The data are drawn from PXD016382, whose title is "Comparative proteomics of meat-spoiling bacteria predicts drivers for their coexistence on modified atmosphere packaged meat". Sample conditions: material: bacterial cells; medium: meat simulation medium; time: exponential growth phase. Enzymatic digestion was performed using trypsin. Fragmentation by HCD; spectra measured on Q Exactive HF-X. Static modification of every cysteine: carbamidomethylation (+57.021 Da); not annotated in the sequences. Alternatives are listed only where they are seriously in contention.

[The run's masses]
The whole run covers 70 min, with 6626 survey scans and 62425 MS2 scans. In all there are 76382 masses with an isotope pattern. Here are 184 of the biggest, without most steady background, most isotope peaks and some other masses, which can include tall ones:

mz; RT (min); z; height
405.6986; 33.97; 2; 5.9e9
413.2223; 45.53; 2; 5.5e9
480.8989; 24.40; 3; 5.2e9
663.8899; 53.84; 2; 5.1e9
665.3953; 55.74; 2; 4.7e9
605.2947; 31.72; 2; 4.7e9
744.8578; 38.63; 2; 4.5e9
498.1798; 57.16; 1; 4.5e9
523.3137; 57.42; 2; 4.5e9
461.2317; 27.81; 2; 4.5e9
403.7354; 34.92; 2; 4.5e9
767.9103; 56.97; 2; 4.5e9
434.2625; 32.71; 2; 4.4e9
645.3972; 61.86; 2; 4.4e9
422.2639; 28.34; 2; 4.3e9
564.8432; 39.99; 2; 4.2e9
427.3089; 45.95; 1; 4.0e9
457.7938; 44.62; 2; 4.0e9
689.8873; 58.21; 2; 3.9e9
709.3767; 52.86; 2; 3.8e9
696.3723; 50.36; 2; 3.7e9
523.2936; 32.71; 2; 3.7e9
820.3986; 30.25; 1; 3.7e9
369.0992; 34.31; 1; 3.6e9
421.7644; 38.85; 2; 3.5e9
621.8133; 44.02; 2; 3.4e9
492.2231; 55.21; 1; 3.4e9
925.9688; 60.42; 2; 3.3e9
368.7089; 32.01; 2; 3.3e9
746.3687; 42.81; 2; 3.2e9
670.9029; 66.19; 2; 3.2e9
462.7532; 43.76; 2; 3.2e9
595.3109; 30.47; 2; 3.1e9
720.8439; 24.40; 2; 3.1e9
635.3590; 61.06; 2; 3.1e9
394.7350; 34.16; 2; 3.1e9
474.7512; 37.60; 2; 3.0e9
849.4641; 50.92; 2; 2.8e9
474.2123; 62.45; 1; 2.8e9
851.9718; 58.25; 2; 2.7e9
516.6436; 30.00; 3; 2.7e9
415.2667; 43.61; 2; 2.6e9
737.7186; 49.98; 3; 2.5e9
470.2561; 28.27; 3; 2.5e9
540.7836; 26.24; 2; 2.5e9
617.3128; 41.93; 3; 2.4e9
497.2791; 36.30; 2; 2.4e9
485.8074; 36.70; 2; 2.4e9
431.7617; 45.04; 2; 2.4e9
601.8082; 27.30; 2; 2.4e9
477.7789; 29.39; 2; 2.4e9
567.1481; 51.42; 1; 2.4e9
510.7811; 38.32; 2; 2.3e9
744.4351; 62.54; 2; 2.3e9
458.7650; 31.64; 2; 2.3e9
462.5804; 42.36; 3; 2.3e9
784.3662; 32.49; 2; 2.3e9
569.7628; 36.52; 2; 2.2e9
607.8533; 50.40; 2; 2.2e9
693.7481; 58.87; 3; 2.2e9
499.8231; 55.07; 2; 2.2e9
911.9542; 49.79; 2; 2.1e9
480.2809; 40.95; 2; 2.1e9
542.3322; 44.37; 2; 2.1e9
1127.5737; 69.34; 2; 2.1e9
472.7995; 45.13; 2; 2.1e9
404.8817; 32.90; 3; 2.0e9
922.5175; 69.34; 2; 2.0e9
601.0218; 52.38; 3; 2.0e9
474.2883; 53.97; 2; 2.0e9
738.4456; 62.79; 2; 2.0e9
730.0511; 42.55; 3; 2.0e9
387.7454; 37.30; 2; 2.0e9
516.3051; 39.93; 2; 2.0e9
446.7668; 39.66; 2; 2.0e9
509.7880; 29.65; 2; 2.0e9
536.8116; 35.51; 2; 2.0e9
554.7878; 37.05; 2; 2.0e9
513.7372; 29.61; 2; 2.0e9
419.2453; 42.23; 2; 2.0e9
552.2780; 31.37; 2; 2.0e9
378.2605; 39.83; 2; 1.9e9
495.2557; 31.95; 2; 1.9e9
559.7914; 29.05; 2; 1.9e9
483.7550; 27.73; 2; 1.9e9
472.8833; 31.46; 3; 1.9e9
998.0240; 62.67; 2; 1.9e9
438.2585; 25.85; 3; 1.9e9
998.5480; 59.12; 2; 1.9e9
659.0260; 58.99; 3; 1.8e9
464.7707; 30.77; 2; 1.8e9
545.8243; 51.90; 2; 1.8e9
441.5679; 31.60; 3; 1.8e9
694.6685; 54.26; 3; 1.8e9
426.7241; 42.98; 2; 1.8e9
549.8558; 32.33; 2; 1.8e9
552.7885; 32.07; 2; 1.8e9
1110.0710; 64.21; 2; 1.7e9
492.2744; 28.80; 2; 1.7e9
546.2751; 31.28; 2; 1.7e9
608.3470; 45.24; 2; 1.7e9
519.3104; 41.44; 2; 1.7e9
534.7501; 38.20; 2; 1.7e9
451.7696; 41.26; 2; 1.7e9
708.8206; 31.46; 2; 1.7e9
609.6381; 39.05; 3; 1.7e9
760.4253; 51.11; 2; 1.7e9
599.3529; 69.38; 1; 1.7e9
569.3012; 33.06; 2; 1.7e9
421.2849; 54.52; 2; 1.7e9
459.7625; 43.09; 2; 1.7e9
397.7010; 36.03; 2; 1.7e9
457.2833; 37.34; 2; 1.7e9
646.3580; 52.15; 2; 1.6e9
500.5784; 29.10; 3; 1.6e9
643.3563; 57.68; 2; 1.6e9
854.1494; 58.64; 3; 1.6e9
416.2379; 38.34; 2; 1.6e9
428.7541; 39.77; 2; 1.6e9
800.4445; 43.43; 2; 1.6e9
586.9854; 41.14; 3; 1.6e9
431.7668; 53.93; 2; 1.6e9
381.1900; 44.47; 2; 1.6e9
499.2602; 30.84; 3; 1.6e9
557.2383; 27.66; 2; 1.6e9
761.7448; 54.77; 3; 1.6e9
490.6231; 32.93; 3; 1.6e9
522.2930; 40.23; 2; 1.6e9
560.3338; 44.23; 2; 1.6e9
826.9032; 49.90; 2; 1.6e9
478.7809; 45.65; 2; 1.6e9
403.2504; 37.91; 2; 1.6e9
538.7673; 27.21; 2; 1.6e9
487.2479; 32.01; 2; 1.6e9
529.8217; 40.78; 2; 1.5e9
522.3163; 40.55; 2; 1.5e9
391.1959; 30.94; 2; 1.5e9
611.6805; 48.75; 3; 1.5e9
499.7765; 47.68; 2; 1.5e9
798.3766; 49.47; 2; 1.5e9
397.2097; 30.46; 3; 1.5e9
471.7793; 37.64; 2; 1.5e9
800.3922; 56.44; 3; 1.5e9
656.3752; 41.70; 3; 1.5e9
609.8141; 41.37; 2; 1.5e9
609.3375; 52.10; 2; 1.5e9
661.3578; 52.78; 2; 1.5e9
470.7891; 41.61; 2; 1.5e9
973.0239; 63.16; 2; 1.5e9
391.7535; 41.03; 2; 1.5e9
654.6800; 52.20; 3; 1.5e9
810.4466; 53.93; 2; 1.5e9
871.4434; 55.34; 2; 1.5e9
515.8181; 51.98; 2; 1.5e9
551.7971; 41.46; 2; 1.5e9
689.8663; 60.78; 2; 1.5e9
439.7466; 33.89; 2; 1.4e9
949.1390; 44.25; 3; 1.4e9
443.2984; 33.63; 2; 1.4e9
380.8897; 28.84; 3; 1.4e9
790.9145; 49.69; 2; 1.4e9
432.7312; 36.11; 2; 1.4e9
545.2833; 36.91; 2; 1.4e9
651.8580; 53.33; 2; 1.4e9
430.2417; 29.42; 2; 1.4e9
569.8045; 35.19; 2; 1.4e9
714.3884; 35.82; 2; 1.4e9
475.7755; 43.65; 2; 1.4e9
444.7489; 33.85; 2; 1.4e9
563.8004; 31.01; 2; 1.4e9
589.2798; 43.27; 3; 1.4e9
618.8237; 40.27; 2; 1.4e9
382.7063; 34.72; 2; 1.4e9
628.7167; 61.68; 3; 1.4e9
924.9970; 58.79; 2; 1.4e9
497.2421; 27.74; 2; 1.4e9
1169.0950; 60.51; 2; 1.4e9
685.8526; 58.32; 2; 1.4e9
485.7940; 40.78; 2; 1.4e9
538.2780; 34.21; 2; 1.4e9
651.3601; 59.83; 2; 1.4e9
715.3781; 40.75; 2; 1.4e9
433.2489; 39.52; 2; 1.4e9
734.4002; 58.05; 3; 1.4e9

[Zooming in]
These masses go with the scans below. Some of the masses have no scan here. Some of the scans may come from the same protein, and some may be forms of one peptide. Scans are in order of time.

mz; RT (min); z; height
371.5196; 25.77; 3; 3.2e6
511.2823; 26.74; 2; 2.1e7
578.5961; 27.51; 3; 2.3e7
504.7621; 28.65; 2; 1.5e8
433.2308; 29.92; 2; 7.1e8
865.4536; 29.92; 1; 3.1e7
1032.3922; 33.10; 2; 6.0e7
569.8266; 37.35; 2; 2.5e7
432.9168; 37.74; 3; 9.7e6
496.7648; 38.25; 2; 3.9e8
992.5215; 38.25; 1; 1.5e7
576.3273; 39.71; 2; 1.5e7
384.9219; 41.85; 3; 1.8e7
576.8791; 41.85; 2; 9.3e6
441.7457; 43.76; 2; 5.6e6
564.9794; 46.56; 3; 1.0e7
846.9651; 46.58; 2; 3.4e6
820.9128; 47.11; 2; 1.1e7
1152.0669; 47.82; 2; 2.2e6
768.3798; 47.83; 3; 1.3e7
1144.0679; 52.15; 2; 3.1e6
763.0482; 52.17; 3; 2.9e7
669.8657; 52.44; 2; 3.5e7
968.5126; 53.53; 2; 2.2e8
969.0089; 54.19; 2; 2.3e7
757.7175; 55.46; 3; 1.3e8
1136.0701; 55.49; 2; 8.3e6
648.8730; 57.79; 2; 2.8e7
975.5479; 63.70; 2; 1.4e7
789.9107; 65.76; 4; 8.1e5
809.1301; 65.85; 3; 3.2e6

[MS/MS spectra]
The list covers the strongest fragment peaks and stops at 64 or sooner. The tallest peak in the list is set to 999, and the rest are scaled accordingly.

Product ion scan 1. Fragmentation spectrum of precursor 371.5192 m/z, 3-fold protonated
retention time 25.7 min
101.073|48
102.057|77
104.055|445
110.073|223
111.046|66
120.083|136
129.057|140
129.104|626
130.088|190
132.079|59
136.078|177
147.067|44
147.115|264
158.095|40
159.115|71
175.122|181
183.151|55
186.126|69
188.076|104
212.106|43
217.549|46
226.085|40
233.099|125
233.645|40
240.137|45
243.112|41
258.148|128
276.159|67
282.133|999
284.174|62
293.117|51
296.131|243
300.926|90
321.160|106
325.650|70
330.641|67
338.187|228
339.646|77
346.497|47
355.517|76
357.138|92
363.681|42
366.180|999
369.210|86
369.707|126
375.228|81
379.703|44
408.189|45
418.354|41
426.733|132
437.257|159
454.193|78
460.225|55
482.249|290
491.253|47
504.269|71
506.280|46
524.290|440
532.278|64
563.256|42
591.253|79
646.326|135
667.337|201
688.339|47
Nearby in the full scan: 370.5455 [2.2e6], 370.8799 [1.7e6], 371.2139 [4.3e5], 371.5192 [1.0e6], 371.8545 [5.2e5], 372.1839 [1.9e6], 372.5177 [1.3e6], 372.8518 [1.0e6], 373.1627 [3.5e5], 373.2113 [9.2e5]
Peak labels:
- 147.115: y1 +K
- 276.159: y2 +E
- 375.228: y3 +V
- 504.269: y4 +E
- 667.337: y5 +Y
- 426.733: y7(2+) +GK
- 491.253: y8(2+) +E
- 129.104: y1-H2O
- 130.088: y1-NH3
- 258.148: y2-H2O
- 482.249: y8-H2O(2+)
- 233.099: a2
- 102.057: imm(E)
- 104.055: imm(M)
- 136.078: imm(Y)
Peptide: MEGKYEVEK
Confidence: confident
Lower-ranked matches: none
Source protein: Formamidopyrimidine-DNA glycosylase (mutM, A0AAW9K5T7)

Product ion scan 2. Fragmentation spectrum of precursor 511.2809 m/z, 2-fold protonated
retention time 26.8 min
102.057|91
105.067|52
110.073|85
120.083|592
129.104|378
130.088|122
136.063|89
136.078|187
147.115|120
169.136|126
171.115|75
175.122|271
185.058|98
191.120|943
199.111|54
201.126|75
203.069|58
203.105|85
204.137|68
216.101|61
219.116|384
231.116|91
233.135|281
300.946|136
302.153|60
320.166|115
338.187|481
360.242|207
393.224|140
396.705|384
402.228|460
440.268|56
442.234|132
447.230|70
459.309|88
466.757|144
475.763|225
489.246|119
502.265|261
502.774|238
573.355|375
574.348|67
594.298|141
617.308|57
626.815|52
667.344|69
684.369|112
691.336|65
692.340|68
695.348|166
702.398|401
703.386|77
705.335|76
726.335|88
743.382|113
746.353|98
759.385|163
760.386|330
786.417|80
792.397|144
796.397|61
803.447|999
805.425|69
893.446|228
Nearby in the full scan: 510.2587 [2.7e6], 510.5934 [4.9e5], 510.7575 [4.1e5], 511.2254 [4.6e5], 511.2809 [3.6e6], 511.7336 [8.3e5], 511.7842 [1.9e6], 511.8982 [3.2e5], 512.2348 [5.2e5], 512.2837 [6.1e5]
Peak labels:
- 175.122: y1 +R
- 360.242: y3 +GK
- 459.309: y4 +V
- 573.355: y5 +N
- 702.398: y6 +E
- 803.447: y7 +T
- 402.228: y7(2+)
- 475.763: y8(2+) +F
- 219.116: b2 +AF
- 320.166: b3 +T
- 786.417: y7-NH3
- 393.224: y7-H2O(2+)
- 466.757: y8-H2O(2+)
- 302.153: b3-H2O
- 191.120: a2
- 502.774: prec-NH3(2+)
- 102.057: imm(E)
- 120.083: imm(F)
Peptide: AFTENVGKR
Confidence: confident
Lower-ranked matches: none
Source protein: Transketolase (tkt, A0AAW9JZU0)

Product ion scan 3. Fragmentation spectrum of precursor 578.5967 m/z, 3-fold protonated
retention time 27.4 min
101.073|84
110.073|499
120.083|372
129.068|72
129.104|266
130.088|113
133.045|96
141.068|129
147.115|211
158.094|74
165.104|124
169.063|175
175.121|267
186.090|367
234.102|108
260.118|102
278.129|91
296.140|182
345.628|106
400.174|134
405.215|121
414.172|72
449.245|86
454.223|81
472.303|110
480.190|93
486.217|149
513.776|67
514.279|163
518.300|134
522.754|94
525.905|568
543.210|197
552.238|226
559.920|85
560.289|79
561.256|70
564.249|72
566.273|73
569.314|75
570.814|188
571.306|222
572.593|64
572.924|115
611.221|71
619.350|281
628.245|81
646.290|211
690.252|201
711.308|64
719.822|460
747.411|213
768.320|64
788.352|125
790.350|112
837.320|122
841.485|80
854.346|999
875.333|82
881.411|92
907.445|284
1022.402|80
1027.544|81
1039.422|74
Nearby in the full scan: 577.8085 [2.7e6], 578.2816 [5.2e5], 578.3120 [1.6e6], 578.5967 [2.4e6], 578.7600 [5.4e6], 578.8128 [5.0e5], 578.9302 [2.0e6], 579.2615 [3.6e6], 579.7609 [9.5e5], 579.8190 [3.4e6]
Peak labels:
- 175.121: y1 +R
- 405.215: y3 +TE
- 518.300: y4 +L
- 619.350: y5 +T
- 747.411: y6 +Q
- 907.445: y7 +C
- 454.223: y7(2+)
- 522.754: y8(2+) +H
- 566.273: y9(2+) +S
- 646.290: y10(2+) +C
- 719.822: y11(2+) +F
- 788.352: y12(2+) +H
- 525.905: y12(3+)
- 296.140: b3 +GTH
- 414.172: b7(2+)
- 158.094: y1-NH3
- 711.308: y11-NH3(2+)
- 141.068: b2-H2O
- 278.129: b3-H2O
- 572.593: prec-H2O(3+)
- 572.924: prec-NH3(3+)
- 101.073: imm(Q)
- 110.073: imm(H)
- 120.083: imm(F)
- 133.045: imm(C(cam))
Peptide: GTHFCSHCQTLTER
Confidence: confident
Lower-ranked matches: none
Source protein: Formamidopyrimidine-DNA glycosylase (mutM, A0AAW9K5T7)

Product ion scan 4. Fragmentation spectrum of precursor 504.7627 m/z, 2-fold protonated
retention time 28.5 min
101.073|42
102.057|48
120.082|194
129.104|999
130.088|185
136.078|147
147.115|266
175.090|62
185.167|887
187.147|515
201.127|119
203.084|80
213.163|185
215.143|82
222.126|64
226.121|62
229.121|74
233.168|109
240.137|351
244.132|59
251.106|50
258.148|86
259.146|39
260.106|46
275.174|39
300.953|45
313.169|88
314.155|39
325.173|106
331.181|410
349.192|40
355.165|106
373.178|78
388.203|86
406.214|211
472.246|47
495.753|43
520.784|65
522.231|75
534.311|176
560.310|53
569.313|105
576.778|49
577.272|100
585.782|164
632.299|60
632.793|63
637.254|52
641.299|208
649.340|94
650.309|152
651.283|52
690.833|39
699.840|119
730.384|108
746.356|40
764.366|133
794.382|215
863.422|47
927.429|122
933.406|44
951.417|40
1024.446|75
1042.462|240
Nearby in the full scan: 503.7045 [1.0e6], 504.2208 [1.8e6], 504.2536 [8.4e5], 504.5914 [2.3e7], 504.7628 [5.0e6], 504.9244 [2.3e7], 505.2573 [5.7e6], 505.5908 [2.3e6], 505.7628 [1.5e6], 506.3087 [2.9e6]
Peak labels:
- 147.115: y1 +K
- 275.174: y2 +Q
- 560.310: y5 +DGI
- 794.382: y7 +SM[Oxidation]
- 215.143: b2 +TL
- 129.104: y1-H2O
- 130.088: y1-NH3
- 258.148: y2-NH3
- 730.384: y7-CH4SO
- 187.147: a2
- 495.753: prec-H2O(2+)
- 101.073: imm(Q)
Peptide: TLSM[Oxidation]DGIQK
Confidence: confident
Lower-ranked matches: none
Source protein: Transketolase (tkt, A0AAW9JZU0)

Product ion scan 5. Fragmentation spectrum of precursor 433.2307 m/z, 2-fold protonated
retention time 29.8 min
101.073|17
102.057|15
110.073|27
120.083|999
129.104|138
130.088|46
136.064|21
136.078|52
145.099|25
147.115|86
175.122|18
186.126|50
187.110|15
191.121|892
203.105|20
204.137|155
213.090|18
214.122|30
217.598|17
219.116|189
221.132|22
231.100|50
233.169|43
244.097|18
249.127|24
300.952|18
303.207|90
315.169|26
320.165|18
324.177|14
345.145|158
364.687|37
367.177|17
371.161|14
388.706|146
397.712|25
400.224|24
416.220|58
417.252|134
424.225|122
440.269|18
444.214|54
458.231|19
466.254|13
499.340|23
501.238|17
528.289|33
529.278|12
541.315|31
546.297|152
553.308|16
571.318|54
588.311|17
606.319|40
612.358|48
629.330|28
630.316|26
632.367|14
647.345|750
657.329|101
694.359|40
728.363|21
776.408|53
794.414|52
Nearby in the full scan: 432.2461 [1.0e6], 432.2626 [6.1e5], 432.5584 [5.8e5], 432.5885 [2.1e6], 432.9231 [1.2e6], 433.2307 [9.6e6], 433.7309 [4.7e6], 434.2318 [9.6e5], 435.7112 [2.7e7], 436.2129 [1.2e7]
Against scan 2, this peptide measures about 156.10 Da lighter. The peaks in common include that scan's b2 and b3. Shifted by that mass: that scan's y3 to 204.137 (y2 here), y4 to 303.207 (y3 here), y5 to 417.252 (y4 here), y6 to 546.297 (y5 here), y7 to 647.345 (y6 here).
Peak labels:
- 147.115: y1 +K
- 204.137: y2 +G
- 303.207: y3 +V
- 417.252: y4 +N
- 546.297: y5 +E
- 647.345: y6 +T
- 324.177: y6(2+)
- 794.414: y7 +F
- 397.712: y7(2+)
- 219.116: b2 +AF
- 320.165: b3 +T
- 129.104: y1-H2O
- 130.088: y1-NH3
- 186.126: y2-H2O
- 187.110: y2-NH3
- 400.224: y4-NH3
- 528.289: y5-H2O
- 629.330: y6-H2O
- 630.316: y6-NH3
- 315.169: y6-H2O(2+)
- 776.408: y7-H2O
- 388.706: y7-H2O(2+)
- 191.121: a2
- 424.225: prec-H2O(2+)
- 203.105: int(TE-CO)
- 213.090: int(TE-H2O)
- 214.122: int(NV)
- 221.132: int(FT-CO)
- 231.100: int(TE)
- 244.097: int(EN)
- 249.127: int(FT)
- 345.145: int(TEN)
- 444.214: int(TENV)
- 102.057: imm(E)
- 120.083: imm(F)
Peptide: AFTENVGK
Confidence: confident
Lower-ranked matches: none
Source protein: Transketolase (tkt, A0AAW9JZU0)

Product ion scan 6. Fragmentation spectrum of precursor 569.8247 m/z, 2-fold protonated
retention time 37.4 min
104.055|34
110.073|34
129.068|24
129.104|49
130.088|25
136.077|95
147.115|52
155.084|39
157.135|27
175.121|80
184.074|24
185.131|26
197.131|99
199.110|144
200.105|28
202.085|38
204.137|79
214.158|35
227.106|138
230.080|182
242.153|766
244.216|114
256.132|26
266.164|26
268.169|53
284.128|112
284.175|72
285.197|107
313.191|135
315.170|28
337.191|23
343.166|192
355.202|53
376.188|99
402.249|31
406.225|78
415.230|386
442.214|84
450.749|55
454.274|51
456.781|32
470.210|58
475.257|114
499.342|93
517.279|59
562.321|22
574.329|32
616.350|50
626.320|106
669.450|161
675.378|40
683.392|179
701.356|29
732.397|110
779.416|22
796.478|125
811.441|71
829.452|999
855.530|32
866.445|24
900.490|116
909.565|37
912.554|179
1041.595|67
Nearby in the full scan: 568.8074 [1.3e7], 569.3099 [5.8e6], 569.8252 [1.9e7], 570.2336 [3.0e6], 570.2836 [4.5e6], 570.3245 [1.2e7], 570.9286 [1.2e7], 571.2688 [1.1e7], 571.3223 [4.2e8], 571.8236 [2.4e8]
Peak labels:
- 147.115: y1 +K
- 284.175: y2 +H
- 683.392: y6
- 796.478: y7 +L
- 909.565: y8 +L
- 230.080: b2 +ND
- 343.166: b3 +L
- 129.104: y1-H2O
- 130.088: y1-NH3
- 266.164: y2-H2O
- 202.085: a2
- 315.170: a3
- 110.073: imm(H)
Peptide: NDLLGQTIHK
Confidence: probable
Lower-ranked matches: none
Source protein: Formamidopyrimidine-DNA glycosylase (mutM, A0AAW9K5T7)

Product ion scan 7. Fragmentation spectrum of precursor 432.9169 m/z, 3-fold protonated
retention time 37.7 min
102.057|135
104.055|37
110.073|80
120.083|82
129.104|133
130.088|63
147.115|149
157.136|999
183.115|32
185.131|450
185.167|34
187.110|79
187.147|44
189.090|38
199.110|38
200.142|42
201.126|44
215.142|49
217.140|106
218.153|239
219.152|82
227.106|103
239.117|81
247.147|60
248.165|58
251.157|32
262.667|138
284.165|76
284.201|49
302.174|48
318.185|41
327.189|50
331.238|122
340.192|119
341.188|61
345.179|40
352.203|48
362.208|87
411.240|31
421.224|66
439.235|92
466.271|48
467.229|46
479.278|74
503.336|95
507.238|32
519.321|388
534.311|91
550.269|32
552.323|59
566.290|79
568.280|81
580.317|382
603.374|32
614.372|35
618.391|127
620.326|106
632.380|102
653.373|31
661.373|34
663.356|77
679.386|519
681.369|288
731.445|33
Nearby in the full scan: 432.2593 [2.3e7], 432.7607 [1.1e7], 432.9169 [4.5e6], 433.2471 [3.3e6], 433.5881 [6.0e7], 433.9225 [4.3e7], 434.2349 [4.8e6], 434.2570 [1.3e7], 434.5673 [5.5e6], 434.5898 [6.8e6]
Peak labels:
- 147.115: y1 +K
- 503.336: y4 +TVR
- 632.380: y5 +E
- 731.445: y6 +V
- 479.278: y8(2+) +PE
- 227.106: b2 +PE
- 340.192: b3 +L
- 566.290: b5 +PE
- 129.104: y1-H2O
- 130.088: y1-NH3
- 614.372: y5-H2O
- 199.110: a2
- 102.057: imm(E)
Peptide: PELPEVETVRK
Confidence: probable
Lower-ranked matches: none
Source protein: Formamidopyrimidine-DNA glycosylase (mutM, A0AAW9K5T7)
Probable co-eluting peptide: LTHSIEVSTIAK [z=3] - b2 215.142, y2 218.153, y3 331.238, b3 352.203, b4 439.235, y5 519.321, b5 552.323, y6 618.391, b6 681.369

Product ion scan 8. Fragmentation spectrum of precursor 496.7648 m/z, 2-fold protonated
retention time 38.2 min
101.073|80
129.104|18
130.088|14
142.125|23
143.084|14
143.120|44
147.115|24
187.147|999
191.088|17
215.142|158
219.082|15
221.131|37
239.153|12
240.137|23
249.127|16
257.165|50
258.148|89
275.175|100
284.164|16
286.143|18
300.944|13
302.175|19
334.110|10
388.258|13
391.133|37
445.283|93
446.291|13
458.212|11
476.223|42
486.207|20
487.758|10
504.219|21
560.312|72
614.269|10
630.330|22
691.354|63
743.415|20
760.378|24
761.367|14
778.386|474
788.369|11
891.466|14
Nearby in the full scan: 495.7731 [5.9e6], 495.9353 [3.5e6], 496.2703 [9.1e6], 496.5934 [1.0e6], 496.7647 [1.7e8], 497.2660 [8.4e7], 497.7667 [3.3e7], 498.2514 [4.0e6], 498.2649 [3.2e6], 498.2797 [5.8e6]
Against scan 4, the neutral mass is about 16.00 Da lighter. The peaks in common include that scan's b2, y1, y2 and y5. Shifted by that mass: that scan's y7 to 778.386.
Peak labels:
- 147.115: y1 +K
- 275.175: y2 +Q
- 388.258: y3 +I
- 445.283: y4 +G
- 560.312: y5 +D
- 691.354: y6 +M
- 778.386: y7 +S
- 891.466: y8 +L
- 215.142: b2 +TL
- 302.175: b3 +S
- 129.104: y1-H2O
- 130.088: y1-NH3
- 257.165: y2-H2O
- 258.148: y2-NH3
- 760.378: y7-H2O
- 761.367: y7-NH3
- 284.164: b3-H2O
- 187.147: a2
- 487.758: prec-H2O(2+)
- 191.088: int(SM-CO)
- 219.082: int(SM)
- 286.143: int(DGI)
- 334.110: int(SMD)
- 391.133: int(SMDG)
- 101.073: imm(Q)
Peptide: TLSMDGIQK
Confidence: confident
Lower-ranked matches: none
Source protein: Transketolase (tkt, A0AAW9JZU0)

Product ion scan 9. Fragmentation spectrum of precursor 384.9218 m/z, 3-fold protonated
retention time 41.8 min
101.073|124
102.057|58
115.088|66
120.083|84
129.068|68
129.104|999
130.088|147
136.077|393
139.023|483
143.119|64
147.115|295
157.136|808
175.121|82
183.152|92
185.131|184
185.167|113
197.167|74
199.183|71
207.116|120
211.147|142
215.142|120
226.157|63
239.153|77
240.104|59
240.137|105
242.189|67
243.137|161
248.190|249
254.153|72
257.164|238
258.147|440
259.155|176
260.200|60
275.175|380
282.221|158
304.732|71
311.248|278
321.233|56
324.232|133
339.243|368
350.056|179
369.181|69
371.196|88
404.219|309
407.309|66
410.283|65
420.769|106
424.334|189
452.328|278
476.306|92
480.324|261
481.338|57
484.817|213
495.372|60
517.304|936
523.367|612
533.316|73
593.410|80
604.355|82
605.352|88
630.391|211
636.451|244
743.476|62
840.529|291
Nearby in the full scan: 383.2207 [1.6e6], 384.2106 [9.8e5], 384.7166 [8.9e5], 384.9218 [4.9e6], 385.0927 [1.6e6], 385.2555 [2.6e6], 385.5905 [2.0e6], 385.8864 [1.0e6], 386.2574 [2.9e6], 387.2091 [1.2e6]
Peak labels:
- 147.115: y1 +K
- 275.175: y2 +Q
- 404.219: y3 +E
- 517.304: y4 +L
- 259.155: y4(2+)
- 630.391: y5 +L
- 743.476: y6 +L
- 840.529: y7 +P
- 420.769: y7(2+)
- 484.817: y8(2+) +K
- 185.131: b2 +AI
- 410.283: b4 +KP
- 523.367: b5 +L
- 636.451: b6 +L
- 129.104: y1-H2O
- 130.088: y1-NH3
- 257.164: y2-H2O
- 258.147: y2-NH3
- 476.306: y8-NH3(2+)
- 157.136: a2
- 495.372: a5
- 183.152: int(PL-CO)
- 211.147: int(PL)
- 215.142: int(LE-CO)
- 226.157: int(KP)
- 242.189: int(IK)
- 243.137: int(LE)
- 324.232: int(PLL)
- 339.243: int(IKP)
- 371.196: int(LEQ)
- 452.328: int(IKPL)
- 101.073: imm(Q)
- 102.057: imm(E)
Peptide: AIKPLLLEQK
Confidence: confident
Lower-ranked matches: none
Source protein: Formamidopyrimidine-DNA glycosylase (mutM, A0AAW9K5T7)

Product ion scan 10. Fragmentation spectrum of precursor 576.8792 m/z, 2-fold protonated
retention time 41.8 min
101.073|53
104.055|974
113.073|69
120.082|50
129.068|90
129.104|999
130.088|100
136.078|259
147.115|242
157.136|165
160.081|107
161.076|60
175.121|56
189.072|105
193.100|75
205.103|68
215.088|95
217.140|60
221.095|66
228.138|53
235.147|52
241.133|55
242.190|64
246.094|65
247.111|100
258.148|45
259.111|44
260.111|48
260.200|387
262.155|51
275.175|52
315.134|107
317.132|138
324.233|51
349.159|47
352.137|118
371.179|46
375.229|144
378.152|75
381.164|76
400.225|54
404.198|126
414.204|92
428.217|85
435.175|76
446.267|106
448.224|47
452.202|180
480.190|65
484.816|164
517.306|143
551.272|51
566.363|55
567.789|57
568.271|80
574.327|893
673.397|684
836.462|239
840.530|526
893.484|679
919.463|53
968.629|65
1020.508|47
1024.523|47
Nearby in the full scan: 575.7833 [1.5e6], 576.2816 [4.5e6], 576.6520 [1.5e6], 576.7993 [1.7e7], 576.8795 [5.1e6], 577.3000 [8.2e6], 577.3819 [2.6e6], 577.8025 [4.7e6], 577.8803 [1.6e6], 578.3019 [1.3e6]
The same neutral mass as scan 9, at another charge and at about the same time. The peaks in common include that scan's y1, y2, y4, y7 and y8(2+).
Peak labels:
- 147.115: y1 +K
- 275.175: y2 +Q
- 517.306: y4 +LE
- 840.530: y7 +PLL
- 968.629: y8 +K
- 484.816: y8(2+)
- 129.104: y1-H2O
- 130.088: y1-NH3
- 258.148: y2-NH3
- 157.136: a2
- 101.073: imm(Q)
Peptide: AIKPLLLEQK
Confidence: probable
Lower-ranked matches: none
Source protein: Formamidopyrimidine-DNA glycosylase (mutM, A0AAW9K5T7)

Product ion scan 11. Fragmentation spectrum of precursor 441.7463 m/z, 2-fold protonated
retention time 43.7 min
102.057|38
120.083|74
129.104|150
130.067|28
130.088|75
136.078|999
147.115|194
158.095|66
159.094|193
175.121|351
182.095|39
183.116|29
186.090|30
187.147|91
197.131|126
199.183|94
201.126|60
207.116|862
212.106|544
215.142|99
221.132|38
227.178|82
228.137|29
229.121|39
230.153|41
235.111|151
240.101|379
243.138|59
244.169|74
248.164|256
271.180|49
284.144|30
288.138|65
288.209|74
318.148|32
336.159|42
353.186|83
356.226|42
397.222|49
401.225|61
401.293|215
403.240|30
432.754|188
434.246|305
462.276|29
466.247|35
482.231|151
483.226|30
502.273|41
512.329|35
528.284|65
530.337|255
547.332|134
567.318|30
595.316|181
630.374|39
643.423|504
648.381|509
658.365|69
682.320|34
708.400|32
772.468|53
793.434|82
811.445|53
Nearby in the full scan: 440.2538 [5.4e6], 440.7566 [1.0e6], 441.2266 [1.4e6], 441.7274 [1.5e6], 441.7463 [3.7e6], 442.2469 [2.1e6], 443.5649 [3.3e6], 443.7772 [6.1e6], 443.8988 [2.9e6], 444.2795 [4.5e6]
Peak labels:
- 147.115: y1 +K
- 248.164: y2 +T
- 434.246: y3 +W
- 547.332: y4 +L
- 648.381: y5 +T
- 811.445: y6 +Y
- 235.111: b2 +AY
- 336.159: b3 +T
- 129.104: y1-H2O
- 130.088: y1-NH3
- 230.153: y2-H2O
- 630.374: y5-H2O
- 793.434: y6-H2O
- 397.222: y6-H2O(2+)
- 318.148: b3-H2O
- 207.116: a2
- 187.147: int(TL-CO)
- 197.131: int(TL-H2O)
- 215.142: int(TL)
- 288.138: int(WT)
- 401.225: int(TLW)
- 502.273: int(TLWT)
- 136.078: imm(Y)
- 159.094: imm(W)
Peptide: AYTLWTK
Confidence: confident
Lower-ranked matches: none
Source protein: Transketolase (tkt, A0AAW9JZU0)

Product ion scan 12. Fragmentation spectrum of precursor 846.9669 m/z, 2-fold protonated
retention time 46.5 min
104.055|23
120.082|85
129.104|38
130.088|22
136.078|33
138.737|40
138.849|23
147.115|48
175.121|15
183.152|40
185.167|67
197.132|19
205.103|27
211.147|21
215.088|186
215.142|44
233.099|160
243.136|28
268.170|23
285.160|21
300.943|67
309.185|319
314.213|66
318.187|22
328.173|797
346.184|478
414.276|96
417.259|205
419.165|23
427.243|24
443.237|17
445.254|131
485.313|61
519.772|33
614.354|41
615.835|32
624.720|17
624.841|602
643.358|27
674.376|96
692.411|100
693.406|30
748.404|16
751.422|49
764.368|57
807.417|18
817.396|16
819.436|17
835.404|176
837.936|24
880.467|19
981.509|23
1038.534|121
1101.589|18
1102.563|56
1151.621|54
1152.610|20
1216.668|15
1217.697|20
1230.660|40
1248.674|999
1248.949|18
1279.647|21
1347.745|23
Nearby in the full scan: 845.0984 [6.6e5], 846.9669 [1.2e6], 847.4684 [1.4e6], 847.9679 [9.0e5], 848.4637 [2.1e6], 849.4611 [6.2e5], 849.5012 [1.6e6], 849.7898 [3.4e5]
Peak labels:
- 147.115: y1 +K
- 414.276: y4 +PGI
- 485.313: y5 +A
- 614.354: y6 +E
- 751.422: y7 +H
- 880.467: y8 +E
- 981.509: y9 +T
- 1038.534: y10 +G
- 519.772: y10(2+)
- 1151.621: y11 +I
- 1248.674: y12 +P
- 624.841: y12(2+)
- 1347.745: y13 +V
- 674.376: y13(2+)
- 233.099: b2 +MT
- 346.184: b3 +L
- 445.254: b4 +V
- 1279.647: b12
- 129.104: y1-H2O
- 130.088: y1-NH3
- 1230.660: y12-H2O
- 615.835: y12-H2O(2+)
- 215.088: b2-H2O
- 328.173: b3-H2O
- 427.243: b4-H2O
- 205.103: a2
- 318.187: a3
- 417.259: a4
- 183.152: int(PI-CO)
- 197.132: int(VP)
- 211.147: int(PI)
- 215.142: int(TL)
- 268.170: int(PIG)
- 314.213: int(TLV)
- 104.055: imm(M)
Peptide: MTLVPIGTEHEAPGIK
Confidence: confident
Lower-ranked matches: none
Source protein: Formamidopyrimidine-DNA glycosylase (mutM, A0AAW9K5T7)

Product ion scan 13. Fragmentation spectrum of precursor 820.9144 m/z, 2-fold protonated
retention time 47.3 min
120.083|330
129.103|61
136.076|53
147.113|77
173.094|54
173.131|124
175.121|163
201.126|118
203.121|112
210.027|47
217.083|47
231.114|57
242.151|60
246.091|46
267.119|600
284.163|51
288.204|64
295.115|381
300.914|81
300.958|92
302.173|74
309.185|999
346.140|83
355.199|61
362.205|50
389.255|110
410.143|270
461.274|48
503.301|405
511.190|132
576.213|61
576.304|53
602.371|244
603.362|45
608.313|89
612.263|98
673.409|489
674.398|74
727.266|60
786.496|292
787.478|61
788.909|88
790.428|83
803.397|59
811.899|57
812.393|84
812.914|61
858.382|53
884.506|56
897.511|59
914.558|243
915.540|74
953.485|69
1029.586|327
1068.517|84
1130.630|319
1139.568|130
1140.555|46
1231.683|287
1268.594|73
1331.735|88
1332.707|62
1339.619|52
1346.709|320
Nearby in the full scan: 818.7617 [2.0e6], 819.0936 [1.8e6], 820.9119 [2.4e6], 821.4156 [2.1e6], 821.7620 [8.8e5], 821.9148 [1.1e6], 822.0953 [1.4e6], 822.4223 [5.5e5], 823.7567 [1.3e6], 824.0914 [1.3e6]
Peak labels:
- 175.121: y1 +R
- 288.204: y2 +I
- 389.255: y3 +T
- 503.301: y4 +N
- 602.371: y5 +V
- 673.409: y6 +A
- 786.496: y7 +L
- 914.558: y8 +Q
- 1029.586: y9 +D
- 1130.630: y10 +T
- 1231.683: y11 +T
- 1346.709: y12 +D
- 295.115: b2 +M[Oxidation]F
- 410.143: b3 +D
- 511.190: b4 +T
- 727.266: b6 +TD
- 231.114: b2-CH4SO
- 267.119: a2
- 788.909: prec-CH4SO(2+)
- 811.899: prec-H2O(2+)
- 812.393: prec-NH3(2+)
- 217.083: int(DT)
- 242.151: int(QL)
- 120.083: imm(F)
Peptide: M[Oxidation]FDTTDQLAVNTIR
Confidence: confident
Lower-ranked matches: none
Source protein: Transketolase (tkt, A0AAW9JZU0)

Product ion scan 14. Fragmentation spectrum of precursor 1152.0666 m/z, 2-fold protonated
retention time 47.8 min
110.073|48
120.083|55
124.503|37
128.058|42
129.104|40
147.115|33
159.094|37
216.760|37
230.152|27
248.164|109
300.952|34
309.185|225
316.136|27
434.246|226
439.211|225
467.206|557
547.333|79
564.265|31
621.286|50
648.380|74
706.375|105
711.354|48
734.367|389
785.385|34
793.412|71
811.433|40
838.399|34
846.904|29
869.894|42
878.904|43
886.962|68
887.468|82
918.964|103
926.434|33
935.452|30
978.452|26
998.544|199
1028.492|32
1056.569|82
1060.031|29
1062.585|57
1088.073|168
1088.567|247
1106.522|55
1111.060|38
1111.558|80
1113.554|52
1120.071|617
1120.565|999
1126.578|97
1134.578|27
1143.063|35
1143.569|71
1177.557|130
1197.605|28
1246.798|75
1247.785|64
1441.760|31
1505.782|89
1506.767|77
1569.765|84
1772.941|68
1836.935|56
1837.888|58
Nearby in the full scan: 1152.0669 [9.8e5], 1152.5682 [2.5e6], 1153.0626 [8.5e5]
Against scan 11, this peptide measures about 1420.64 Da heavier. The peaks in common include that scan's y1, y2, y3, y4, y5 and y6.
Peak labels:
- 147.115: y1 +K
- 248.164: y2 +T
- 434.246: y3 +W
- 547.333: y4 +L
- 648.380: y5 +T
- 811.433: y6 +Y
- 1126.578: y9 +PM[Oxidation]A
- 1197.605: y10 +A
- 1569.765: y14
- 785.385: y14(2+)
- 1836.935: y17 +PGL
- 918.964: y17(2+)
- 467.206: b5
- 564.265: b6 +P
- 621.286: b7 +G
- 734.367: b8 +L
- 978.452: b10 +PM[Oxidation]
- 1106.522: b12 +GA
- 1177.557: b13 +A
- 878.904: b18(2+)
- 935.452: b19(2+) +L
- 1028.492: b20(2+) +W
- 129.104: y1-H2O
- 230.152: y2-H2O
- 886.962: y17-CH4SO(2+)
- 1113.554: b13-CH4SO
- 869.894: b18-H2O(2+)
- 926.434: b19-H2O(2+)
- 439.211: a5
- 706.375: a8
- 1120.071: prec-CH4SO(2+)
- 1143.063: prec-H2O(2+)
- 1143.569: prec-NH3(2+)
- 316.136: int(APM[Oxidation])
- 110.073: imm(H)
- 159.094: imm(W)
- 887.468: y17-CH4SO(2+) 13C
- 1120.565: prec-CH4SO(2+) 13C
Peptide: ANSGHPGLPM[Oxidation]GAAPM[Oxidation]AYTLWTK
Confidence: confident
Lower-ranked matches: none
Source protein: Transketolase (tkt, A0AAW9JZU0)

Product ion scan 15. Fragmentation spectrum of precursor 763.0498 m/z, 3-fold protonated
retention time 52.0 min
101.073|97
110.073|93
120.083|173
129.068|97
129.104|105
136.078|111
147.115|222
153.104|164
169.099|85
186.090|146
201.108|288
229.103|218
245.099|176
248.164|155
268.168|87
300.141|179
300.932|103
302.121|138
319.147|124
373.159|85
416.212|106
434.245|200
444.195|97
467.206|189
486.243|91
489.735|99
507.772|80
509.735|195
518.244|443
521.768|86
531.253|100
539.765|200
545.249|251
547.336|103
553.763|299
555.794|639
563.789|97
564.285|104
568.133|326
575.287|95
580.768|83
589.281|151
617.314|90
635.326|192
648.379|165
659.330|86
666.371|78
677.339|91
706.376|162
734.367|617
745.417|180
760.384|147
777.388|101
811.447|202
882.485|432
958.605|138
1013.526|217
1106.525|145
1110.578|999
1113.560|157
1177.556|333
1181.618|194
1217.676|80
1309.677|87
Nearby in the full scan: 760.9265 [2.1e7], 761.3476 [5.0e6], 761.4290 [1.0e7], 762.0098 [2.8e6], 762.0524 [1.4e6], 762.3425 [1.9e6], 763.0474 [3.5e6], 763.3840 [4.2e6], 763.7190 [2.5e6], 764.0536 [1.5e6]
Against scan 14, this peptide measures about 15.99 Da lighter. The peaks in common include that scan's b12, b13, y1, y2, y3, y4, y5 and y6. Shifted by that mass, divided by the ion's charge: that scan's y9 to 1110.578, y10 to 1181.618, y14(2+) to 777.388.
Peak labels:
- 147.115: y1 +K
- 248.164: y2 +T
- 434.245: y3 +W
- 547.336: y4 +L
- 648.379: y5 +T
- 811.447: y6 +Y
- 882.485: y7 +A
- 1013.526: y8 +M
- 1110.578: y9 +P
- 555.794: y9(2+)
- 1181.618: y10 +A
- 1309.677: y12 +GA
- 777.388: y14(2+) +PM[Oxidation]
- 186.090: b2 +AN
- 467.206: b5 +SGH
- 734.367: b8 +PGL
- 416.212: b9(2+) +P
- 489.735: b10(2+) +M[Oxidation]
- 518.244: b11(2+) +G
- 1106.525: b12 +A
- 553.763: b12(2+)
- 1177.556: b13 +A
- 589.281: b13(2+)
- 129.104: y1-H2O
- 509.735: b11-NH3(2+)
- 545.249: b12-NH3(2+)
- 1113.560: b13-CH4SO
- 580.768: b13-NH3(2+)
- 706.376: a8
- 101.073: int(GA-CO)
- 129.068: int(GA)
- 169.099: int(AP)
- 201.108: int(PM-CO)
- 229.103: int(PM)
- 245.099: int(PM[Oxidation])
- 268.168: int(PGL)
- 300.141: int(APM)
- 302.121: int(PM[Oxidation]G)
- 373.159: int(PM[Oxidation]GA)
- 444.195: int(PM[Oxidation]GAA)
- 564.285: int(YTLW)
- 677.339: int(PMAYTL)
- 110.073: imm(H)
- 136.078: imm(Y)
Peptide: ANSGHPGLPM[Oxidation]GAAPMAYTLWTK
Confidence: confident
Lower-ranked matches: none
Source protein: Transketolase (tkt, A0AAW9JZU0)

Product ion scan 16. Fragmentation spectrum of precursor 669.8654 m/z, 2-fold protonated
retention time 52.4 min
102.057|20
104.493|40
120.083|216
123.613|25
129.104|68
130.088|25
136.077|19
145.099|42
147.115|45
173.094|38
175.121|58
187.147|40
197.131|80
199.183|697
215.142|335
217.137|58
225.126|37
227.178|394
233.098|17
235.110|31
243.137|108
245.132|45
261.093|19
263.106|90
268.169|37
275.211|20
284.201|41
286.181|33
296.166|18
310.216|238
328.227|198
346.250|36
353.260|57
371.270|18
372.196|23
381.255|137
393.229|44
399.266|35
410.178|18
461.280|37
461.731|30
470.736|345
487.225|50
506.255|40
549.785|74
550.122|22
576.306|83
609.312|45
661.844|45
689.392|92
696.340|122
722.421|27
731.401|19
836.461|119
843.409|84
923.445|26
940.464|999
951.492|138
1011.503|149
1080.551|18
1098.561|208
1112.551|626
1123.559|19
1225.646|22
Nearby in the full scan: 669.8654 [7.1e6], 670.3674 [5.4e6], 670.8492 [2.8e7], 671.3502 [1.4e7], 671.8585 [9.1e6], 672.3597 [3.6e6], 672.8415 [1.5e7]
Peak labels:
- 175.121: y1 +R
- 393.229: y3 +AF
- 609.312: y5 +SE
- 696.340: y6 +S
- 843.409: y7 +F
- 940.464: y8 +P
- 470.736: y8(2+)
- 1011.503: y9 +A
- 506.255: y9(2+)
- 1112.551: y10 +T
- 1225.646: y11 +I
- 227.178: b2 +II
- 328.227: b3 +T
- 399.266: b4 +A
- 923.445: y8-NH3
- 461.731: y8-H2O(2+)
- 310.216: b3-H2O
- 381.255: b4-H2O
- 199.183: a2
- 371.270: a4
- 145.099: int(TA-CO)
- 173.094: int(TA)
- 187.147: int(IT-CO)
- 197.131: int(IT-H2O)
- 215.142: int(IT)
- 217.137: int(PF-CO)
- 235.110: int(FS)
- 245.132: int(PF)
- 268.169: int(ITA-H2O)
- 286.181: int(ITA)
- 102.057: imm(E)
- 120.083: imm(F)
Peptide: IITAPFSSEAFR
Confidence: confident
Lower-ranked matches: none
Source protein: Formamidopyrimidine-DNA glycosylase (mutM, A0AAW9K5T7)
Probable co-eluting peptide: EIFDFIDDAKK [z=2] - y1 147.115, b2 243.137, y2 275.211, y3 346.250, y4 461.280, y5 576.306, y6 689.392, y7 836.461, y8 951.492, y9 1098.561

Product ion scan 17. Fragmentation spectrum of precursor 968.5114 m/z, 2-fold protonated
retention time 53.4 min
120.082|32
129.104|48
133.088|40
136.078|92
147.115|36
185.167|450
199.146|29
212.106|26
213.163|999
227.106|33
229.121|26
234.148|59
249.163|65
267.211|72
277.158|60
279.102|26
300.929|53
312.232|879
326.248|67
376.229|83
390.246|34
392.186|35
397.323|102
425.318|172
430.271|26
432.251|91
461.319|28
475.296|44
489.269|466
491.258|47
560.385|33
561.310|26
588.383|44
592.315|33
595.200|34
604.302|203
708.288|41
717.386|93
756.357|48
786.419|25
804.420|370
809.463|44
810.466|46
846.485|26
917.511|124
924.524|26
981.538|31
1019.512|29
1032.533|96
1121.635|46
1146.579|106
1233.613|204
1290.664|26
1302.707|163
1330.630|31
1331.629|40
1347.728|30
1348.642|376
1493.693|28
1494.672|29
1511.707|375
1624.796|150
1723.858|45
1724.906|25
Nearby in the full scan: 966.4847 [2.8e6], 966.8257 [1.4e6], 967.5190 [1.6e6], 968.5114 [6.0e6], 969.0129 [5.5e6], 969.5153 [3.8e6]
Peak labels:
- 147.115: y1 +K
- 234.148: y2 +S
- 432.251: y4 +PT
- 489.269: y5 +G
- 604.302: y6 +D
- 717.386: y7 +L
- 804.420: y8 +S
- 917.511: y9 +I
- 1032.533: y10 +D
- 1146.579: y11 +N
- 1233.613: y12 +S
- 1348.642: y13 +D
- 1511.707: y14 +Y
- 756.357: y14(2+)
- 1624.796: y15 +L
- 1723.858: y16 +V
- 213.163: b2 +LV
- 312.232: b3 +V
- 425.318: b4 +L
- 588.383: b5 +Y
- 1019.512: b9
- 129.104: y1-H2O
- 1330.630: y13-H2O
- 1493.693: y14-H2O
- 1494.672: y14-NH3
- 185.167: a2
- 397.323: a4
- 560.385: a5
- 199.146: int(VV)
- 229.121: int(DI)
- 249.163: int(LY-CO)
- 277.158: int(LY)
- 279.102: int(YD)
- 376.229: int(VLY)
- 392.186: int(LYD)
- 475.296: int(VVLY)
- 491.258: int(VLYD)
- 136.078: imm(Y)
- 1331.629: y13-H2O 13C
Peptide: LVVLYDSNDISLDGPTSK
Confidence: confident
Lower-ranked matches: none
Source protein: Transketolase (tkt, A0AAW9JZU0)

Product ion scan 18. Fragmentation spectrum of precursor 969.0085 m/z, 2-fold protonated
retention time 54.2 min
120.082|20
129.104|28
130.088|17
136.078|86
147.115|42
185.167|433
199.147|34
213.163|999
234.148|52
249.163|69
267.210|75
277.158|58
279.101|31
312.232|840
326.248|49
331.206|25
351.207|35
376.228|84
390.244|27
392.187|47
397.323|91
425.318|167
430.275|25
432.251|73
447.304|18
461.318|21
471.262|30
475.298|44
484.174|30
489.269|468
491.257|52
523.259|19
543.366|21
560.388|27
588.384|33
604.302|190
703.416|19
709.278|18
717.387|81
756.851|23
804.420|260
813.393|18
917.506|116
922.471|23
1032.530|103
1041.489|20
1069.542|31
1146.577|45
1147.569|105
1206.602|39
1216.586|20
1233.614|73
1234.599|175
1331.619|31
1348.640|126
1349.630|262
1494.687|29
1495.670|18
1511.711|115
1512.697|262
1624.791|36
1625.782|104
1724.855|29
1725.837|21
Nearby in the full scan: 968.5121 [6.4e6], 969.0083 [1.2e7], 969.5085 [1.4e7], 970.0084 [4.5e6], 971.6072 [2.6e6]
Compared with scan 17, the neutral mass is about 0.99 Da heavier. The peaks in common include scan 17's y2, y4, y5, y6, y7, y8, y9 and y10. Moved by the same mass, divided by the ion's charge: that scan's y11 to 1147.569, y12 to 1234.599, y13 to 1349.630, y14 to 1512.697, y14(2+) to 756.851.
Peak labels:
- 147.115: y1 +K
- 234.148: y2 +S
- 432.251: y4 +PT
- 489.269: y5 +G
- 604.302: y6 +D
- 717.387: y7 +L
- 804.420: y8 +S
- 917.506: y9 +I
- 1032.530: y10 +D
- 1147.569: y11 +N[Deamidated]
- 1234.599: y12 +S
- 1349.630: y13 +D
- 1512.697: y14 +Y
- 756.851: y14(2+)
- 1625.782: y15 +L
- 813.393: y15(2+)
- 1724.855: y16 +V
- 213.163: b2 +LV
- 312.232: b3 +V
- 425.318: b4 +L
- 588.384: b5 +Y
- 703.416: b6 +D
- 129.104: y1-H2O
- 130.088: y1-NH3
- 471.262: y5-H2O
- 1216.586: y12-H2O
- 1331.619: y13-H2O
- 1494.687: y14-H2O
- 1495.670: y14-NH3
- 185.167: a2
- 397.323: a4
- 560.388: a5
- 199.147: int(VV)
- 249.163: int(LY-CO)
- 277.158: int(LY)
- 279.101: int(YD)
- 376.228: int(VLY)
- 392.187: int(LYD)
- 475.298: int(VVLY)
- 491.257: int(VLYD)
- 136.078: imm(Y)
Peptide: LVVLYDSN[Deamidated]DISLDGPTSK
Confidence: probable
Lower-ranked matches: none
Source protein: Transketolase (tkt, A0AAW9JZU0)

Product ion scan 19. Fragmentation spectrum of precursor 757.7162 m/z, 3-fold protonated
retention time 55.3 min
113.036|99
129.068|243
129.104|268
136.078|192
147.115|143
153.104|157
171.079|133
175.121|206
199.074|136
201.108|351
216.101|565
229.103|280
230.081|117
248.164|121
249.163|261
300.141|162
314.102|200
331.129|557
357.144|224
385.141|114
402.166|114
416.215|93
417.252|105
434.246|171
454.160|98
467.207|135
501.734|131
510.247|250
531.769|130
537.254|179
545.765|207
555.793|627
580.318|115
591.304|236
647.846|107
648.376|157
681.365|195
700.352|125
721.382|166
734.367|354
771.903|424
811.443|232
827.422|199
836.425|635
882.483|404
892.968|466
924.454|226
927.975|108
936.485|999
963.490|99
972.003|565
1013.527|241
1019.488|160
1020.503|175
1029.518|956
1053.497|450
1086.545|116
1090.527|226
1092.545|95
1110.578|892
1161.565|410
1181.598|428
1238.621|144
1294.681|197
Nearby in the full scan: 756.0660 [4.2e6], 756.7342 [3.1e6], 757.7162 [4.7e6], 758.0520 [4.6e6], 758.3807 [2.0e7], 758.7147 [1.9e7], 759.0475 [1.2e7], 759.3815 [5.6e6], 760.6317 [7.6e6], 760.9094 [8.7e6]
Relative to scan 15, the neutral mass is about 16.00 Da lighter. Recurring here: scan 15's y2, y3, y5, y6, y7, y8, y9 and y9(2+). Moved by the same mass, divided by the ion's charge: scan 15's b11(2+) to 510.247, b12 to 1090.527, b12(2+) to 545.765, b13 to 1161.565.
Peak labels:
- 147.115: y1 +K
- 248.164: y2 +T
- 434.246: y3 +W
- 648.376: y5 +TL
- 811.443: y6 +Y
- 882.483: y7 +A
- 1013.527: y8 +M
- 1110.578: y9 +P
- 555.793: y9(2+)
- 467.207: b5
- 734.367: b8 +PGL
- 416.215: b9(2+) +P
- 1019.488: b11 +MG
- 510.247: b11(2+)
- 1090.527: b12 +A
- 545.765: b12(2+)
- 1161.565: b13 +A
- 129.104: y1-H2O
- 501.734: b11-NH3(2+)
- 537.254: b12-NH3(2+)
- 300.141: int(APM)
- 136.078: imm(Y)
Peptide: ANSGHPGLPMGAAPMAYTLWTK
Confidence: confident
Lower-ranked matches: none
Source protein: Transketolase (tkt, A0AAW9JZU0)
Probable co-eluting peptide: TNDASIETFLKENETYIER [z=3] - y1 175.121, b2 216.101, b3 331.129, b4 402.166, y3 417.252, y4 580.318, y5 681.365, y7 924.454, y8 1053.497, y9 1181.598, y10 1294.681

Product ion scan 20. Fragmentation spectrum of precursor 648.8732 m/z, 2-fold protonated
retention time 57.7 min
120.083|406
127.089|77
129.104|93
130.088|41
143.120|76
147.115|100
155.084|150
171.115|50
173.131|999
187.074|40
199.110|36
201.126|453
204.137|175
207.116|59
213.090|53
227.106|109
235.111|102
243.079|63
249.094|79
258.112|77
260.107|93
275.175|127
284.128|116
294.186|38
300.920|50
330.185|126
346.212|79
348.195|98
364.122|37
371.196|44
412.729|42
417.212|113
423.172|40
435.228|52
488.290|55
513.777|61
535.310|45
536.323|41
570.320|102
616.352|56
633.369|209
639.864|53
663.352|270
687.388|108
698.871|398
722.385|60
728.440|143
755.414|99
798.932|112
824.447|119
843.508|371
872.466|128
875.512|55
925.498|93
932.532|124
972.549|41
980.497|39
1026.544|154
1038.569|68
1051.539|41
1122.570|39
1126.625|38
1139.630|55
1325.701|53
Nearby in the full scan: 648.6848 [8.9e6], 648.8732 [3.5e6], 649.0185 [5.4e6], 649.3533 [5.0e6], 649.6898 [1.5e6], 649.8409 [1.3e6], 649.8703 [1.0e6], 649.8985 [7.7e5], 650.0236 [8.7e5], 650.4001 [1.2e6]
Peak labels:
- 147.115: y1 +K
- 294.186: y2 +F
- 536.323: y4 +EL
- 633.369: y5 +P
- 843.508: y7 +PI
- 972.549: y8 +E
- 535.310: y9(2+) +P
- 1126.625: y10 +G
- 171.115: b2 +GL
- 129.104: y1-H2O
- 130.088: y1-NH3
- 616.352: y5-NH3
- 728.440: y6-H2O
- 872.466: b9-H2O
- 143.120: a2
- 639.864: prec-H2O(2+)
- 284.128: int(GPE)
- 120.083: imm(F)
Peptide: GLGPEPIPELFK
Confidence: confident
Lower-ranked matches: none
Source protein: Formamidopyrimidine-DNA glycosylase (mutM, A0AAW9K5T7)
Probable co-eluting peptide: SIFSIAGEITTHAQAAAAGK [z=3] - b2 201.126, y2 204.137, y3 275.175, y4 346.212, b3 348.195, b4 435.228, y6 488.290, y8 687.388, y9 824.447, y10 925.498, y11 1026.544, y12 1139.630, y14 1325.701

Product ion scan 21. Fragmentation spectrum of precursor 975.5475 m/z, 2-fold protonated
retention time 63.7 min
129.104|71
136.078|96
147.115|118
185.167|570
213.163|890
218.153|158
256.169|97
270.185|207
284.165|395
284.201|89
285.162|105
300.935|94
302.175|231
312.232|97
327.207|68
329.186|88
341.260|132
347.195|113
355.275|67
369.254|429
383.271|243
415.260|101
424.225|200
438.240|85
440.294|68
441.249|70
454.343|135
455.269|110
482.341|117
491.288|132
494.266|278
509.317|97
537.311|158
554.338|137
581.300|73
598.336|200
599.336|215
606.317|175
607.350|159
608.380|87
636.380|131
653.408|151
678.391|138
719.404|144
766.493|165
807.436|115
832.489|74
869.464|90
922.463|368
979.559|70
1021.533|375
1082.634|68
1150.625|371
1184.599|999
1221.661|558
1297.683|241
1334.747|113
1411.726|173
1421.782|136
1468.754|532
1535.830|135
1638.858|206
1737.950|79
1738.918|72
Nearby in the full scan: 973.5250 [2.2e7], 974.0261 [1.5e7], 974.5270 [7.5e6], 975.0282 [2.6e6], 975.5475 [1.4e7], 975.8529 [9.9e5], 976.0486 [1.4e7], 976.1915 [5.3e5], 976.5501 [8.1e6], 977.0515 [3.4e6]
Peak labels:
- 147.115: y1 +K
- 218.153: y2 +A
- 347.195: y3 +E
- 494.266: y4 +F
- 607.350: y5 +L
- 678.391: y6 +A
- 807.436: y7 +E
- 922.463: y8 +D
- 1021.533: y9 +V
- 1184.599: y10 +Y
- 1297.683: y11 +I
- 1411.726: y12 +N
- 1468.754: y13 +G
- 1638.858: y15 +GL
- 869.464: y16(2+) +V
- 213.163: b2 +IV
- 312.232: b3 +V
- 369.254: b4 +G
- 482.341: b5 +L
- 653.408: b7 +GN
- 766.493: b8 +I
- 129.104: y1-H2O
- 329.186: y3-H2O
- 636.380: b7-NH3
- 185.167: a2
- 341.260: a4
- 454.343: a5
- 256.169: int(VVG)
- 270.185: int(VGL)
- 285.162: int(LGN)
- 327.207: int(VGLG)
- 136.078: imm(Y)
Peptide: IVVGLGNIYVDEALFEAK
Confidence: confident
Lower-ranked matches: none
Source protein: Formamidopyrimidine-DNA glycosylase (mutM, A0AAW9K5T7)

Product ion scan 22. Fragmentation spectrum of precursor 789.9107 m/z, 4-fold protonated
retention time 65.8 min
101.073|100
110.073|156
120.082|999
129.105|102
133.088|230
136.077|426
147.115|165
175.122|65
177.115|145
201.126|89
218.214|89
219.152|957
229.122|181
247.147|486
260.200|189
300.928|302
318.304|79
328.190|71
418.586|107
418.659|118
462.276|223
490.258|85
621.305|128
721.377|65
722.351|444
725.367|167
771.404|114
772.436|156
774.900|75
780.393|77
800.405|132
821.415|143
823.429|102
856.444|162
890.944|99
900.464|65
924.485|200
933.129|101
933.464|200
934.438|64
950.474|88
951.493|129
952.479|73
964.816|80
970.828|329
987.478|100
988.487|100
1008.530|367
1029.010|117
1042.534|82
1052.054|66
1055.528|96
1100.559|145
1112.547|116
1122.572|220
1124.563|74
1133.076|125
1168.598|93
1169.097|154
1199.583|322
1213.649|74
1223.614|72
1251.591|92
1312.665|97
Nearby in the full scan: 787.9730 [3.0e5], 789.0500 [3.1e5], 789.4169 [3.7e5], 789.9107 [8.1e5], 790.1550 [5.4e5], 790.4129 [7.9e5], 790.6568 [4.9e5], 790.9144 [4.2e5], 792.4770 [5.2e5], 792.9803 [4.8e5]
Peak labels:
- 147.115: y1 +K
- 260.200: y2 +L
- 490.258: y4 +DD
- 621.305: y5 +M
- 722.351: y6 +T
- 821.415: y7 +V
- 1055.528: y9 +YA
- 1112.547: y10 +G
- 1199.583: y11 +S
- 1312.665: y12 +L
- 725.367: y13(2+) +H
- 890.944: y16(2+) +SML
- 1029.010: y18(2+) +LY
- 933.129: y26(3+)
- 970.828: y27(3+) +L
- 247.147: b2 +FV
- 856.444: b9
- 987.478: b10 +M
- 1100.559: b11 +L
- 1213.649: b12 +L
- 1133.076: b21(2+)
- 1168.598: b22(2+) +A
- 129.105: y1-H2O
- 1042.534: b20-H2O(2+)
- 219.152: a2
- 201.126: int(LS)
- 229.122: int(DL)
- 110.073: imm(H)
- 120.082: imm(F)
- 136.077: imm(Y)
- 933.464: y26(3+) 13C
- 988.487: b10 13C
- 1169.097: b22(2+) 13C
Peptide: FVLSAGHGSMLLYSMLHLSGYAVTMDDLK
Confidence: probable
Lower-ranked matches: none
Source protein: Transketolase (tkt, A0AAW9JZU0)

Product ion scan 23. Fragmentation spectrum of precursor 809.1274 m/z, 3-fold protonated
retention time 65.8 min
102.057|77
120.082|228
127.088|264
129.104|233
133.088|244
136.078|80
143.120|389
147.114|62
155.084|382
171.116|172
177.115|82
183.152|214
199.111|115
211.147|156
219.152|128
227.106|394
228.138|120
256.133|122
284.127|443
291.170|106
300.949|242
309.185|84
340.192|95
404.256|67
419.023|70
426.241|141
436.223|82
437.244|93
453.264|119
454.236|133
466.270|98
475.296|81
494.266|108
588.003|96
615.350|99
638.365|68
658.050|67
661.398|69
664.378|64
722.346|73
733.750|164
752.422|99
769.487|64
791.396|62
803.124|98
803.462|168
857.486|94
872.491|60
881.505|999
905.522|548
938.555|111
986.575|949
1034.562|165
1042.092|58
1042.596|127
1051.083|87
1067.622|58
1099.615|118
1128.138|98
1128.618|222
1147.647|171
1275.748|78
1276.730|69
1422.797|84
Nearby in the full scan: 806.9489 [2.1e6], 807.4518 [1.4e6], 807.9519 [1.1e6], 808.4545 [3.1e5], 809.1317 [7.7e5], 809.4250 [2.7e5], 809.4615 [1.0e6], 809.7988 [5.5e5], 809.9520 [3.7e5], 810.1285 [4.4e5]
Relative to scan 20, this peptide measures about 1128.63 Da heavier. Recurring here: that scan's b2 and y1. Moved by the same mass, divided by the ion's charge: that scan's y2 to 1422.797 (y13 here), y9(2+) to 1099.615 (y20(2+) here).
Peak labels:
- 147.114: y1 +K
- 291.170: y3 +GS
- 404.256: y4 +L
- 475.296: y5 +A
- 661.398: y7 +SV
- 905.522: y9 +PF
- 453.264: y9(2+)
- 1034.562: y10 +E
- 1147.647: y11 +L
- 1275.748: y12 +K
- 1422.797: y13 +F
- 881.505: y16(2+) +PEL
- 986.575: y18(2+) +PI
- 1051.083: y19(2+) +E
- 1099.615: y20(2+) +P
- 1128.138: y21(2+) +G
- 171.116: b2 +GL
- 228.138: b3 +G
- 454.236: b5 +PE
- 664.378: b7 +PI
- 129.104: y1-H2O
- 872.491: y16-H2O(2+)
- 1042.092: y19-H2O(2+)
- 1042.596: y19-NH3(2+)
- 436.223: b5-H2O
- 752.422: b14-NH3(2+)
- 143.120: a2
- 426.241: a5
- 803.124: prec-H2O(3+)
- 803.462: prec-NH3(3+)
- 127.088: int(GP-CO)
- 155.084: int(GP)
- 183.152: int(PI-CO)
- 199.111: int(PE-CO)
- 211.147: int(PI)
- 227.106: int(PE)
- 284.127: int(GPE)
- 340.192: int(EPI)
- 437.244: int(PEPI)
- 102.057: imm(E)
- 120.082: imm(F)
Peptide: GLGPEPIPELFKLEPFSVALGSK
Confidence: confident
Lower-ranked matches: none
Source protein: Formamidopyrimidine-DNA glycosylase (mutM, A0AAW9K5T7)

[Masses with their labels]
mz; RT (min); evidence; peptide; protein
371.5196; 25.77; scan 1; MEGKYEVEK; mutM
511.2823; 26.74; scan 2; AFTENVGKR; tkt
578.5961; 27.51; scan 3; GTHFCSHCQTLTER; mutM
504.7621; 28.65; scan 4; TLSM[Oxidation]DGIQK; tkt
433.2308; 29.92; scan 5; AFTENVGK; tkt
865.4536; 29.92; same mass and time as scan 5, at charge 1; AFTENVGK; tkt
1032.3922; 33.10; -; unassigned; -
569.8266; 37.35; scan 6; NDLLGQTIHK; mutM
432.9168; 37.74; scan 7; PELPEVETVRK; mutM
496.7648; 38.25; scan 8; TLSMDGIQK; tkt
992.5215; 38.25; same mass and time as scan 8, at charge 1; TLSMDGIQK; tkt
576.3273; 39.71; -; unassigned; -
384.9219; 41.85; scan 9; AIKPLLLEQK; mutM
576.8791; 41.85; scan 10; AIKPLLLEQK; mutM
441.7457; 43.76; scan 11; AYTLWTK; tkt
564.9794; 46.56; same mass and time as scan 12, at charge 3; MTLVPIGTEHEAPGIK; mutM
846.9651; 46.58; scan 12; MTLVPIGTEHEAPGIK; mutM
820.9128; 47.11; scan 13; M[Oxidation]FDTTDQLAVNTIR; tkt
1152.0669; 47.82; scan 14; ANSGHPGLPM[Oxidation]GAAPM[Oxidation]AYTLWTK; tkt
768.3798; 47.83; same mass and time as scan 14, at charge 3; ANSGHPGLPM[Oxidation]GAAPM[Oxidation]AYTLWTK; tkt
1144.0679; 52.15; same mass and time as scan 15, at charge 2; ANSGHPGLPM[Oxidation]GAAPMAYTLWTK; tkt
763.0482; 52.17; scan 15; ANSGHPGLPM[Oxidation]GAAPMAYTLWTK; tkt
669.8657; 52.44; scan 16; IITAPFSSEAFR; mutM
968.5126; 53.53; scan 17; LVVLYDSNDISLDGPTSK; tkt
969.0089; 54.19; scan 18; LVVLYDSN[Deamidated]DISLDGPTSK; tkt
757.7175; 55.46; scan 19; ANSGHPGLPMGAAPMAYTLWTK; tkt
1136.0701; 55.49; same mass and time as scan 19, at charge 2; ANSGHPGLPMGAAPMAYTLWTK; tkt
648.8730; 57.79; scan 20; GLGPEPIPELFK; mutM
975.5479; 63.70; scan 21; IVVGLGNIYVDEALFEAK; mutM
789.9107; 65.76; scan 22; FVLSAGHGSMLLYSMLHLSGYAVTMDDLK; tkt
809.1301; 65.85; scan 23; GLGPEPIPELFKLEPFSVALGSK; mutM

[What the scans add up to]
- Scans 1, 3, 6, 7, 9, 10, 12, 16, 20, 21 and 23: 10 peptides of Formamidopyrimidine-DNA glycosylase (mutM, A0AAW9K5T7). These scans cover residues 2-12, 33-54, 77-85, 117-155, 158-185 and 265-278 of its 284 residues.
- Scans 2, 4, 5, 8, 11, 13, 14, 15, 17, 18, 19 and 22: 8 peptides of Transketolase (tkt, A0AAW9JZU0). These scans cover residues 1-45, 62-90 and 180-206 of its 663 residues.